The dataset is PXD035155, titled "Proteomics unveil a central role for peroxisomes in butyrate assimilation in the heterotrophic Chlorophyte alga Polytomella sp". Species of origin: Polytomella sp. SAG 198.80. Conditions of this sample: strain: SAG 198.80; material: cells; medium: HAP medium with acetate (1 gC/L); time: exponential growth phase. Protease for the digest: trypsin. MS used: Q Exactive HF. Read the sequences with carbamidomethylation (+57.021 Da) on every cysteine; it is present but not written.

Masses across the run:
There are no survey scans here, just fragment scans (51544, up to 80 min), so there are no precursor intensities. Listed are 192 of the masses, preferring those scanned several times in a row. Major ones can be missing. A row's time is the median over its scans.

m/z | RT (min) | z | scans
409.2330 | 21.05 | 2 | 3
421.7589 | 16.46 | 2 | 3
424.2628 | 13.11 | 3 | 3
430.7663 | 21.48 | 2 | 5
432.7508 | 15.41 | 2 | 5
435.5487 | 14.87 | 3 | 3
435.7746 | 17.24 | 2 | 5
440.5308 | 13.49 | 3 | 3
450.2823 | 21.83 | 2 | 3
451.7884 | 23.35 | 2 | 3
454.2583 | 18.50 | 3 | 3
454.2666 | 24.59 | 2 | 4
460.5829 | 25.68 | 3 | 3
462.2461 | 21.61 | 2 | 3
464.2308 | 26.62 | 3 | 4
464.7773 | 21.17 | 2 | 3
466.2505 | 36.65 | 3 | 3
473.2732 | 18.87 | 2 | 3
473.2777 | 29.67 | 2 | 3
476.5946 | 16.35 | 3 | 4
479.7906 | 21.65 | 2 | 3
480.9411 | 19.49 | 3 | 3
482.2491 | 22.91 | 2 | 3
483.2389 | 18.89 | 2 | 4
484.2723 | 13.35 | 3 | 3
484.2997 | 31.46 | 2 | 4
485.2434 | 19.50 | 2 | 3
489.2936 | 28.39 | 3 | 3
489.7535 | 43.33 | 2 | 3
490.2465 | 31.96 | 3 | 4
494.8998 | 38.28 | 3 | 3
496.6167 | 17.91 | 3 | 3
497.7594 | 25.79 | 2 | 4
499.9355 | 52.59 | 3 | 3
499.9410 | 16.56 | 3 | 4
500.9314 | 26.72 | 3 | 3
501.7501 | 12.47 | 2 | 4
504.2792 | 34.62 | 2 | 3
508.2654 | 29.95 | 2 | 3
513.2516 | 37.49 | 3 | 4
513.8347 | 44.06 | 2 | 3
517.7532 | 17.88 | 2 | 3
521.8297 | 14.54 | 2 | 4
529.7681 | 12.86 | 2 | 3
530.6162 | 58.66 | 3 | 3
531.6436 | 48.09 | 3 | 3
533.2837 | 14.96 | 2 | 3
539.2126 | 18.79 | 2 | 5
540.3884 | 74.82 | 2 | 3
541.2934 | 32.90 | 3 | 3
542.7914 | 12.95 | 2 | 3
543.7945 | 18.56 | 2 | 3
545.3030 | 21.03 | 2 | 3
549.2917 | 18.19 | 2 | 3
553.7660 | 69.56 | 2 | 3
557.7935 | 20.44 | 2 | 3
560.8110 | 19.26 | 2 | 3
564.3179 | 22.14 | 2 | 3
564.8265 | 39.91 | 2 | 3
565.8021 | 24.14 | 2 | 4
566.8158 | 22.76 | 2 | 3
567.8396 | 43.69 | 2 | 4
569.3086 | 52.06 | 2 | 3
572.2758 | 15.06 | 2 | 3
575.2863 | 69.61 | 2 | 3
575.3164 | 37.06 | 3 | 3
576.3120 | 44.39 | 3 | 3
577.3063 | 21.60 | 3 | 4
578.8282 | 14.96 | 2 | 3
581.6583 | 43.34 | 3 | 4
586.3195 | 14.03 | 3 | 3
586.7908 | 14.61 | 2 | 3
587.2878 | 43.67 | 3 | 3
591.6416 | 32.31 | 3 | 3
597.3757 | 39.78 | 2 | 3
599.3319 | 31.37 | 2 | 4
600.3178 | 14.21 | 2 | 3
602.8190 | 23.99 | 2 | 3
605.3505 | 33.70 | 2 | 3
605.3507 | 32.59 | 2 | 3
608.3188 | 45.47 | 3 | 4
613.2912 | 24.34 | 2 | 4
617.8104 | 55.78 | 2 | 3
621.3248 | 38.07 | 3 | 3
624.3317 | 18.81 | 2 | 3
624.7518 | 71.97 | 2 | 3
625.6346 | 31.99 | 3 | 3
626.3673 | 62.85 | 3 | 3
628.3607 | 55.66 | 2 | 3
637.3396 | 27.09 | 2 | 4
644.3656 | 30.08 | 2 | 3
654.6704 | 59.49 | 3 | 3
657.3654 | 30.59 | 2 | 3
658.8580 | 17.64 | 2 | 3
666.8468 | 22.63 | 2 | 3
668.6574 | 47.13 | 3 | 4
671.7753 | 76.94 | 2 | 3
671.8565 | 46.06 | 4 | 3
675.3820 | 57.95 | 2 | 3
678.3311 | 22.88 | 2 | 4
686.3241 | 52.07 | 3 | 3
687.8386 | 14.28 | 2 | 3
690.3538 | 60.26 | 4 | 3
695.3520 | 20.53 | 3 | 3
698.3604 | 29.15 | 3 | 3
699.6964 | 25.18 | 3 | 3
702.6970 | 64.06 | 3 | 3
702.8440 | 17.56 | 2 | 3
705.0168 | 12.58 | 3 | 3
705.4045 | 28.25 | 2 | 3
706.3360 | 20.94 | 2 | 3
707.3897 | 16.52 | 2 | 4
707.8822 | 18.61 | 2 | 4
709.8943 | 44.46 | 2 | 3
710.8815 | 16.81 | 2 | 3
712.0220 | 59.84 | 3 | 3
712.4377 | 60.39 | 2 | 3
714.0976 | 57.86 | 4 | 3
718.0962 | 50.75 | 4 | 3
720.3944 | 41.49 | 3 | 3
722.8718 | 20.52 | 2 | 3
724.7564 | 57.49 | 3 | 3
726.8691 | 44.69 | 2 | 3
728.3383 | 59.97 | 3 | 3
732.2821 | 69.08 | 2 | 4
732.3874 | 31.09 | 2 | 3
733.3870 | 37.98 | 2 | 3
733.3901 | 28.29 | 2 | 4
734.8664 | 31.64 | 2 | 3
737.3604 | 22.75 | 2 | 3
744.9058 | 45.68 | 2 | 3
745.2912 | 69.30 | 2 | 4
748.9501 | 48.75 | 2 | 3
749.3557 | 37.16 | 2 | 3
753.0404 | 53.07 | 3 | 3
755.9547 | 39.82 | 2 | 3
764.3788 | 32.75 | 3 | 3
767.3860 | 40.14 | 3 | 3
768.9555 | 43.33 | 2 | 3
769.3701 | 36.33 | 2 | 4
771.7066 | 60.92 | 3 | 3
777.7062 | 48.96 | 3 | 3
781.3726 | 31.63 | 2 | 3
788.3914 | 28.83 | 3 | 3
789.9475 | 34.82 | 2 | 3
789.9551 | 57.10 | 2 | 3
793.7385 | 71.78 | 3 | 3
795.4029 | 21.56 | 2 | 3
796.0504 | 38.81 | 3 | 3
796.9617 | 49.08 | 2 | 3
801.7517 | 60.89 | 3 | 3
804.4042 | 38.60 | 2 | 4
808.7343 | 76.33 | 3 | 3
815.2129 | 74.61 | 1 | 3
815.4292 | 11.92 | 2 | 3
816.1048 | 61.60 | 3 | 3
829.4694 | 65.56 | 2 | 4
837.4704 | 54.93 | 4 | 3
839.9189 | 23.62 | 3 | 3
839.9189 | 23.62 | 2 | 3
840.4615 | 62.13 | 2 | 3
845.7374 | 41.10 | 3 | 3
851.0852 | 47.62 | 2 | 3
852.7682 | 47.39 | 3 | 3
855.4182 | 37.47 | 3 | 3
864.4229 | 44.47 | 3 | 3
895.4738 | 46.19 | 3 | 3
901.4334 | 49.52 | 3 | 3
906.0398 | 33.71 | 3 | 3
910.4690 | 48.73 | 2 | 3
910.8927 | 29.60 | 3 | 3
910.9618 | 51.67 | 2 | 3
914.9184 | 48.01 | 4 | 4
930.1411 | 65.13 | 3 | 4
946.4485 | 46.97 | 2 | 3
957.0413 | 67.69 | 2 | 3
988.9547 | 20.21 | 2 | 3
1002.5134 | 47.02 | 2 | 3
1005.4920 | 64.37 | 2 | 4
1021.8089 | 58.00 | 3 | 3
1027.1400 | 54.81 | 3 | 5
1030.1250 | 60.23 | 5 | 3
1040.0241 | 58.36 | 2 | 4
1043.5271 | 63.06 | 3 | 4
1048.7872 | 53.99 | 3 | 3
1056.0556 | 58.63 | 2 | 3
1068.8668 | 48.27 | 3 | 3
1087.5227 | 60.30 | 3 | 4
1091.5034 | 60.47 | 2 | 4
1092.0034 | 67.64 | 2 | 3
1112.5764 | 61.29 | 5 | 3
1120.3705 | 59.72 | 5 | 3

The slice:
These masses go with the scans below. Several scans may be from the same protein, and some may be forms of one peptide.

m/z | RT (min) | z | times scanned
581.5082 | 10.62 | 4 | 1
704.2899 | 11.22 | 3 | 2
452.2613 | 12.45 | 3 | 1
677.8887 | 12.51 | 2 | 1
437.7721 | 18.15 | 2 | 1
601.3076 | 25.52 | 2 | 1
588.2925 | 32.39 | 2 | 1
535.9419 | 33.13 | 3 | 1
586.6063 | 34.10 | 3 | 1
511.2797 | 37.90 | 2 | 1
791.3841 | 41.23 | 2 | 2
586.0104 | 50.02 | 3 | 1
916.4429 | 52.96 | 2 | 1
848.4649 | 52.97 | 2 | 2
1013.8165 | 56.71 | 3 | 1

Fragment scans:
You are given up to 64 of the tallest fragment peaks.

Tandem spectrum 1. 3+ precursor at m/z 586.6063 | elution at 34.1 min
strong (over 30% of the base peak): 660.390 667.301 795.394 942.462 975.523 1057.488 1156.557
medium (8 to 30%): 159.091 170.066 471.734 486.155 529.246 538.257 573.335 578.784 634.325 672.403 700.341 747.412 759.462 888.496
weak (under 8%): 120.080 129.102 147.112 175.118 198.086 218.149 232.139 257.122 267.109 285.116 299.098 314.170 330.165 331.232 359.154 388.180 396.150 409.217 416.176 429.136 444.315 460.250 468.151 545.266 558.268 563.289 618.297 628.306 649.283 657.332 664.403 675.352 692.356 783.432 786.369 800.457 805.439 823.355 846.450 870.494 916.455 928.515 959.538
Plausible peptides: {"WGDSGVVDFKEEFSR": 0.99}
Fragment matches:
m/z 175.118: y1
m/z 409.217: y3
m/z 538.257: y4
m/z 667.301: y5
m/z 795.394: y6
m/z 942.462: y7
m/z 471.734: y7 2+
m/z 1057.488: y8
m/z 529.246: y8 2+
m/z 1156.557: y9
m/z 578.784: y9 2+
m/z 700.341: y12 2+
m/z 786.369: y14 2+
m/z 314.170: int(VVD)
m/z 359.154: int(DSGV)
m/z 120.080: F immonium
m/z 159.091: W immonium

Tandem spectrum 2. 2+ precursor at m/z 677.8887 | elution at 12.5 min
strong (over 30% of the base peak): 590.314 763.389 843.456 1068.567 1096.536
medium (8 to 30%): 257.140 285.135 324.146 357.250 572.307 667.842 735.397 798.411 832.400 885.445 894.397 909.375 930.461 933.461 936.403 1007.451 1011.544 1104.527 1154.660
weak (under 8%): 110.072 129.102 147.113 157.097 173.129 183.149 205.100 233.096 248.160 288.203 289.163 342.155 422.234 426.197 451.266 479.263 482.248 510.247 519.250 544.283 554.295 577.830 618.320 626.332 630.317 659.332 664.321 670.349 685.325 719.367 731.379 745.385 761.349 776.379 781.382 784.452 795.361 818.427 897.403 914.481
Plausible peptides: {"KAKENAENLPLK": 0.30}
Fragment matches:
m/z 147.113: y1
m/z 357.250: y3
m/z 784.452: y7
m/z 885.445: b8
m/z 129.102: y1-H2O
m/z 554.295: b5-NH3

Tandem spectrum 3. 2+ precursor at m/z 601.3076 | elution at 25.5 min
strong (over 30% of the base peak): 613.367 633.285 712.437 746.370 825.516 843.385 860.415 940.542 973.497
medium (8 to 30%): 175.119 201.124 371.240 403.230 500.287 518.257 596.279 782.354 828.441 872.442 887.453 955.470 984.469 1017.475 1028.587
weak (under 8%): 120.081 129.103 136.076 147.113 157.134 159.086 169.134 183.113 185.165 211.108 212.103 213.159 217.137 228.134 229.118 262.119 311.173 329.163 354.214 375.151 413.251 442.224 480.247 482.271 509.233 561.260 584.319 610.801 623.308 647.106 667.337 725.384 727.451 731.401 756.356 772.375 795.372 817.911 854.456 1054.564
Plausible peptides: {"EVINLDDVER": 0.99}
Fragment matches:
m/z 175.119: y1
m/z 403.230: y3
m/z 518.257: y4
m/z 633.285: y5
m/z 746.370: y6
m/z 860.415: y7
m/z 973.497: y8
m/z 229.118: b2
m/z 843.385: y7-NH3
m/z 211.108: b2-H2O
m/z 667.337: b6-NH3
m/z 782.354: b7-NH3
m/z 201.124: a2
m/z 185.165: int(VI-CO)
m/z 213.159: int(VI)
m/z 228.134: int(IN)

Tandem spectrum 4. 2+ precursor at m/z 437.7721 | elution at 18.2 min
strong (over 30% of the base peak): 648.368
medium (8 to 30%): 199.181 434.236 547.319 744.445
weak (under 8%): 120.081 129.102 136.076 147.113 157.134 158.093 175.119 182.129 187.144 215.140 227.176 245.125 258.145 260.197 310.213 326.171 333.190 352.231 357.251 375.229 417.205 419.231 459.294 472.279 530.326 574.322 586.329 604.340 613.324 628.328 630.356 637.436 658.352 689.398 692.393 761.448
Plausible peptides: {"LITLTASR": 0.99}
Fragment matches:
m/z 175.119: y1
m/z 333.190: y3
m/z 434.236: y4
m/z 547.319: y5
m/z 648.368: y6
m/z 761.448: y7
m/z 227.176: b2
m/z 158.093: y1-NH3
m/z 245.125: y2-NH3
m/z 417.205: y4-NH3
m/z 630.356: y6-H2O
m/z 310.213: b3-H2O
m/z 199.181: a2
m/z 187.144: int(IT-CO)
m/z 215.140: int(IT)

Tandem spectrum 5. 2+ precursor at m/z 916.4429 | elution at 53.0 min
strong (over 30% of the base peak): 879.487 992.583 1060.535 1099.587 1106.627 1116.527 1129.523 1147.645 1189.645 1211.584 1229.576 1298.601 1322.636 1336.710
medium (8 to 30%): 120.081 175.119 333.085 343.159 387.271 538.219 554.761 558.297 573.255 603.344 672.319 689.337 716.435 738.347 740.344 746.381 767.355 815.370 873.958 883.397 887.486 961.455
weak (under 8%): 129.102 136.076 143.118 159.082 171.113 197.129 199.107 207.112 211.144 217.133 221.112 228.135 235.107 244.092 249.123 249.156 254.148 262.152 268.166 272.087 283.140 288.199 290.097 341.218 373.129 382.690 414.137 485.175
Plausible peptides: {"GCDVFM[Oxidation]NLYITDVIR": 0.99}
Fragment matches:
m/z 175.119: y1
m/z 288.199: y2
m/z 387.271: y3
m/z 603.344: y5
m/z 716.435: y6
m/z 879.487: y7
m/z 992.583: y8
m/z 1106.627: y9
m/z 333.085: b3
m/z 414.137: b4-H2O
m/z 120.081: F immonium
m/z 136.076: Y immonium

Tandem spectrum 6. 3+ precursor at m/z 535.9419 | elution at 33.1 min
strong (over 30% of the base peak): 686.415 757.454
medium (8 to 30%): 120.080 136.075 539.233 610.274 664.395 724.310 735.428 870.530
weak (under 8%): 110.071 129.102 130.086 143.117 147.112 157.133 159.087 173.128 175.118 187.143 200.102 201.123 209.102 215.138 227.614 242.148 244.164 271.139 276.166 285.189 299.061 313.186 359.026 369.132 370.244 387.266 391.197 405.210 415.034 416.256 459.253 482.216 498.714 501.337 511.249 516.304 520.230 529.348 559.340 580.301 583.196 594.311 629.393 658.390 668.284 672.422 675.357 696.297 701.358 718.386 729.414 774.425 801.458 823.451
Plausible peptides: {"HACIGANFAYLQIK": 0.99}
Fragment matches:
m/z 147.112: y1
m/z 501.337: y4
m/z 664.395: y5
m/z 735.428: y6
m/z 209.102: b2
m/z 369.132: b3
m/z 482.216: b4
m/z 539.233: b5
m/z 610.274: b6
m/z 724.310: b7
m/z 129.102: y1-H2O
m/z 130.086: y1-NH3
m/z 370.244: y3-H2O
m/z 242.148: int(IGA)
m/z 405.210: int(YLQ)
m/z 110.071: H immonium
m/z 120.080: F immonium
m/z 136.075: Y immonium

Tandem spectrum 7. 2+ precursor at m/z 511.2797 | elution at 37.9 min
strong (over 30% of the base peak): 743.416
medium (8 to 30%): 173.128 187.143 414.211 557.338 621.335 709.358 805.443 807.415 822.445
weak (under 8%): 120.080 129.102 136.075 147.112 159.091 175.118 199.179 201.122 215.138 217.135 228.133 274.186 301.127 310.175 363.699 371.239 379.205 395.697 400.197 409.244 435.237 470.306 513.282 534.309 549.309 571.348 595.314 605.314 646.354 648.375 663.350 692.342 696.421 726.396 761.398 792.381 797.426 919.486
Plausible peptides: {"TIWSVLM[Oxidation]R": 0.99}
Fragment matches:
m/z 175.118: y1
m/z 435.237: y3
m/z 534.309: y4
m/z 621.335: y5
m/z 807.415: y6
m/z 215.138: b2
m/z 371.239: y3-CH4SO
m/z 470.306: y4-CH4SO
m/z 557.338: y5-CH4SO
m/z 743.416: y6-CH4SO
m/z 395.697: y6-NH3 2+
m/z 187.143: a2
m/z 159.091: W immonium

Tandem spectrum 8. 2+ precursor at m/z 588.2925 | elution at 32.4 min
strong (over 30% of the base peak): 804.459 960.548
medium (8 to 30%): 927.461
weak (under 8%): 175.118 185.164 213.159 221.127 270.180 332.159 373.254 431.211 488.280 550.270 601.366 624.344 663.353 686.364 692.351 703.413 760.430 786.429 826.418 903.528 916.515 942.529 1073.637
Plausible peptides: {"TFTYIGFGGGR": 0.90}
Fragment matches:
m/z 175.118: y1
m/z 550.270: y6
m/z 663.353: y7
m/z 826.418: y8
m/z 927.461: y9
m/z 332.159: b3-H2O
m/z 221.127: a2

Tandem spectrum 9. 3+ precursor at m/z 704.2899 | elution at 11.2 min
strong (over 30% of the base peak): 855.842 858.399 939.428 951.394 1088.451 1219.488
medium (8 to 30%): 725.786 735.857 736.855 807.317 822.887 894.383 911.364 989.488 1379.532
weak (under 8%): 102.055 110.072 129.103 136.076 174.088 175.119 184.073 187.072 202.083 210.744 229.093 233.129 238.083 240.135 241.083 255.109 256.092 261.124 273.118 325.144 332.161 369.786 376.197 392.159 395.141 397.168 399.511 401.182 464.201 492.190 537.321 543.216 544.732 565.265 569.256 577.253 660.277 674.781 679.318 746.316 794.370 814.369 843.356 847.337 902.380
Plausible peptides: {"NSAQPYACMHGSTECAGNR": 0.99}
Fragment matches:
m/z 175.119: y1
m/z 577.253: y5
m/z 894.383: y8
m/z 951.394: y9
m/z 1088.451: y10
m/z 544.732: y10 2+
m/z 1219.488: y11
m/z 1379.532: y12
m/z 725.786: y13 2+
m/z 807.317: y14 2+
m/z 855.842: y15 2+
m/z 202.083: b2
m/z 273.118: b3
m/z 401.182: b4
m/z 847.337: y15-NH3 2+
m/z 911.364: y16-NH3 2+
m/z 184.073: b2-H2O
m/z 255.109: b3-H2O
m/z 256.092: b3-NH3
m/z 174.088: a2
m/z 233.129: int(PY-CO)
m/z 261.124: int(PY)
m/z 332.161: int(PYA)
m/z 395.141: int(YAC)
m/z 492.190: int(PYAC)
m/z 102.055: E immonium
m/z 110.072: H immonium
m/z 136.076: Y immonium

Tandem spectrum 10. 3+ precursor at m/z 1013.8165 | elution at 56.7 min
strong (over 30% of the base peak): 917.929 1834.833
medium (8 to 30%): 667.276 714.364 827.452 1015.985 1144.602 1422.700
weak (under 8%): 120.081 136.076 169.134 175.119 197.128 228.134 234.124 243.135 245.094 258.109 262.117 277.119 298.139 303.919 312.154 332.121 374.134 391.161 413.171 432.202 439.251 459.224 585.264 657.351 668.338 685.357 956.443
Plausible peptides: {"NFEFELLDPVPEADYDSMVIGPKPCR picked at isotope +1": 0.90}
Fragment matches:
m/z 175.119: y1
m/z 432.202: y3
m/z 657.351: y5
m/z 714.364: y6
m/z 827.452: y7
m/z 1144.602: y10
m/z 1422.700: y12
m/z 1834.833: y16
m/z 917.929: y16 2+
m/z 1015.985: y18 2+
m/z 262.117: b2
m/z 391.161: b3
m/z 667.276: b5
m/z 245.094: b2-NH3
m/z 374.134: b3-NH3
m/z 234.124: a2
m/z 169.134: int(PV-CO)
m/z 197.128: int(PV)
m/z 243.135: int(EL)
m/z 277.119: int(FE)
m/z 298.139: int(PEA)
m/z 312.154: int(DPV)
m/z 120.081: F immonium
m/z 136.076: Y immonium

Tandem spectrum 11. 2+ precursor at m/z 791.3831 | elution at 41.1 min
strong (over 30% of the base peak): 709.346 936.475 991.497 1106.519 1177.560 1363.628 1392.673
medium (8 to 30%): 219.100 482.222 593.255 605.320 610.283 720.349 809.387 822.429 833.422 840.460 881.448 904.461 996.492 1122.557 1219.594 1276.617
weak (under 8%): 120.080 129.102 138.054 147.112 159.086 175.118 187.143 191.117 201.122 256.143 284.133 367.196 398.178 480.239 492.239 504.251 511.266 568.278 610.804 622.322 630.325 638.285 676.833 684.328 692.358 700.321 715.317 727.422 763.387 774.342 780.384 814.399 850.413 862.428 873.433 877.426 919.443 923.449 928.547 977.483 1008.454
Plausible peptides: {"FASGPWNLVQDGYK": 0.99}
Fragment matches:
m/z 147.112: y1
m/z 367.196: y3
m/z 482.222: y4
m/z 610.283: y5
m/z 709.346: y6
m/z 822.429: y7
m/z 936.475: y8
m/z 1122.557: y9
m/z 1219.594: y10
m/z 1276.617: y11
m/z 873.433: b8
m/z 129.102: y1-H2O
m/z 593.255: y5-NH3
m/z 919.443: y8-NH3
m/z 191.117: a2
m/z 398.178: int(PWN)
m/z 511.266: int(PWNL)
m/z 120.080: F immonium

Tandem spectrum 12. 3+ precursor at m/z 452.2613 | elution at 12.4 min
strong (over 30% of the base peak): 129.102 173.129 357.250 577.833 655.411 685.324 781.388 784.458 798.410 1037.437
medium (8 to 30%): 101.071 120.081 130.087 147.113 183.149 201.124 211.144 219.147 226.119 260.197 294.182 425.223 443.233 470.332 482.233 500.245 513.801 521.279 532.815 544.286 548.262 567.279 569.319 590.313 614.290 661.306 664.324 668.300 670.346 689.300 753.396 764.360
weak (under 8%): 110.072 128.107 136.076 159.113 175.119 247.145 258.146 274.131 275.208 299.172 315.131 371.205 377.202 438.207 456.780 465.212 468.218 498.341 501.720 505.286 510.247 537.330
Plausible peptides: {"KAKENAENLPLK": 0.90}
Fragment matches:
m/z 147.113: y1
m/z 260.197: y2
m/z 357.250: y3
m/z 470.332: y4
m/z 784.458: y7
m/z 129.102: y1-H2O
m/z 130.087: y1-NH3
m/z 569.319: y10-H2O 2+
m/z 753.396: b7-H2O
m/z 377.202: b7-H2O 2+
m/z 315.131: int(ENA)

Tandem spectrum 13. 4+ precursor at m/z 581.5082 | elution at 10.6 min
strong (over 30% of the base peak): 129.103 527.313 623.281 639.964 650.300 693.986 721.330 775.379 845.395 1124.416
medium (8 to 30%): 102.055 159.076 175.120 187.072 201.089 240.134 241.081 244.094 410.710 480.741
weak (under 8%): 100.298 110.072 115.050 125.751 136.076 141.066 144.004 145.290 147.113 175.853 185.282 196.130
Plausible peptides: no peptide assigned

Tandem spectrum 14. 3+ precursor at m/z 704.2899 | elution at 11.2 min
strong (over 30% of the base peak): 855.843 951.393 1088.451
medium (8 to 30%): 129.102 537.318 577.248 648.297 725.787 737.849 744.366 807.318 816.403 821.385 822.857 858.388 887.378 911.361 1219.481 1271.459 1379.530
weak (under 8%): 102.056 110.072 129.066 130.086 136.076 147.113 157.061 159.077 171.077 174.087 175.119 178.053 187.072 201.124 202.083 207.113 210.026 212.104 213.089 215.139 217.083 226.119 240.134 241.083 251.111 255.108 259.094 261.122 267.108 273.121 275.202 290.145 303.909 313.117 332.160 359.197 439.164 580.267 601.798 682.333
Same precursor as scan 9 and at about the same time. Recurring here: scan 9's y5, y9, y10, y11, y12, y13 2+, y14 2+ and y15 2+.
Plausible peptides: {"NSAQPYACMHGSTECAGNR": 0.99}
Fragment matches:
m/z 175.119: y1
m/z 577.248: y5
m/z 951.393: y9
m/z 1088.451: y10
m/z 1219.481: y11
m/z 1379.530: y12
m/z 725.787: y13 2+
m/z 807.318: y14 2+
m/z 855.843: y15 2+
m/z 202.083: b2
m/z 273.121: b3
m/z 911.361: y16-NH3 2+
m/z 255.108: b3-H2O
m/z 174.087: a2
m/z 129.066: int(AG)
m/z 159.077: int(SA)
m/z 226.119: int(QP)
m/z 261.122: int(PY)
m/z 332.160: int(PYA)
m/z 102.056: E immonium
m/z 110.072: H immonium
m/z 136.076: Y immonium

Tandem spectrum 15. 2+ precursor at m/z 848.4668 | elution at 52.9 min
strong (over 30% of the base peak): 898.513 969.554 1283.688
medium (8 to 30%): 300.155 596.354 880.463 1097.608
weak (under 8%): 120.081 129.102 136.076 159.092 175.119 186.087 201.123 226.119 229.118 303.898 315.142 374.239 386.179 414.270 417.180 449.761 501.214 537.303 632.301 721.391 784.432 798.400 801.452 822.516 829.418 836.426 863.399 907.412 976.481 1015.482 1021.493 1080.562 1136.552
Plausible peptides: {"DIAIWQAPPPAFLTR": 0.99}
Fragment matches:
m/z 175.119: y1
m/z 801.452: y7
m/z 898.513: y8
m/z 449.761: y8 2+
m/z 969.554: y9
m/z 1097.608: y10
m/z 1283.688: y11
m/z 229.118: b2
m/z 300.155: b3
m/z 784.432: y7-NH3
m/z 201.123: a2
m/z 315.142: int(WQ)
m/z 386.179: int(WQA)
m/z 120.081: F immonium
m/z 159.092: W immonium

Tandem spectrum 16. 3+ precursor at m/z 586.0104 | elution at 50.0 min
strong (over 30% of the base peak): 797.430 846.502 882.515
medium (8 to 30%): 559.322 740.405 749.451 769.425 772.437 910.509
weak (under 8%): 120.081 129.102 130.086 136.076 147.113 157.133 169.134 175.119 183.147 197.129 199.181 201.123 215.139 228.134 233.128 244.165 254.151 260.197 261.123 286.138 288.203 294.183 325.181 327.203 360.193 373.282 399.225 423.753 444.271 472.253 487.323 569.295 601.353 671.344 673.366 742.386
Plausible peptides: {"RPPIFEGIPYVGGLIK": 0.99}
Fragment matches:
m/z 147.113: y1
m/z 260.197: y2
m/z 373.282: y3
m/z 487.323: y5
m/z 244.165: y5 2+
m/z 749.451: y7
m/z 846.502: y8
m/z 423.753: y8 2+
m/z 740.405: b6
m/z 797.430: b7
m/z 399.225: b7 2+
m/z 910.509: b8
m/z 129.102: y1-H2O
m/z 130.086: y1-NH3
m/z 882.515: a8
m/z 228.134: int(GGL)
m/z 233.128: int(PY-CO)
m/z 261.123: int(PY)
m/z 327.203: int(VGGL)
m/z 360.193: int(PYV)
m/z 120.081: F immonium
m/z 136.076: Y immonium

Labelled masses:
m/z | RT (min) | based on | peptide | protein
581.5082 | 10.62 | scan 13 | no label | -
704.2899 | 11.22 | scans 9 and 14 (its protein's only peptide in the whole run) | NSAQPYACMHGSTECAGNR | Uncharacterized protein (A0A7S0Y7N5) (rests on one peptide)
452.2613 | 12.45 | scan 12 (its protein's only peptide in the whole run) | KAKENAENLPLK | Uncharacterized protein (A0A7S0YQZ4) (rests on one peptide)
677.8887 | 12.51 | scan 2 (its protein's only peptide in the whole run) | KAKENAENLPLK (only a guess) | Uncharacterized protein (A0A7S0YQZ4), if the peptide is right (rests on one peptide)
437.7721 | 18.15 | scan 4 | LITLTASR | Sterol 14-demethylase (A0A7S0UU60)
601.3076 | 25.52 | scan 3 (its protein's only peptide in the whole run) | EVINLDDVER | Peptidase M41 domain-containing protein (A0A7S0V0W5) (rests on one peptide)
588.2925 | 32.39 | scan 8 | TFTYIGFGGGR | Sterol 14-demethylase (A0A7S0UU60)
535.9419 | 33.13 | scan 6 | HACIGANFAYLQIK | Sterol 14-demethylase (A0A7S0UU60)
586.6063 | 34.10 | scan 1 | WGDSGVVDFKEEFSR | Sterol 14-demethylase (A0A7S0UU60)
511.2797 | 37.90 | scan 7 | TIWSVLM[Oxidation]R | Sterol 14-demethylase (A0A7S0UU60)
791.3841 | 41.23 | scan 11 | FASGPWNLVQDGYK | Sterol 14-demethylase (A0A7S0UU60)
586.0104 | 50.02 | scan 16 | RPPIFEGIPYVGGLIK | Sterol 14-demethylase (A0A7S0UU60)
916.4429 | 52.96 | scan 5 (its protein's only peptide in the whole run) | GCDVFM[Oxidation]NLYITDVIR | LSM4 (rests on one peptide)
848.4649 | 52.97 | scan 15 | DIAIWQAPPPAFLTR | Anaphase-promoting complex subunit 4 WD40 domain-containing protein (A0A7S0YD14)
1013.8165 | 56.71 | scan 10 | NFEFELLDPVPEADYDSMVIGPKPCR picked at isotope +1 | Sterol 14-demethylase (A0A7S0UU60)

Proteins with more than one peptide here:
- Scans 1, 4, 6, 7, 8, 10, 11 and 16: 8 peptides of Sterol 14-demethylase (PPAR00522_LOCUS5680, A0A7S0UU60, Polytomella parva). These scans cover residues 37-66, 161-183 and 420-478 of its 490 residues.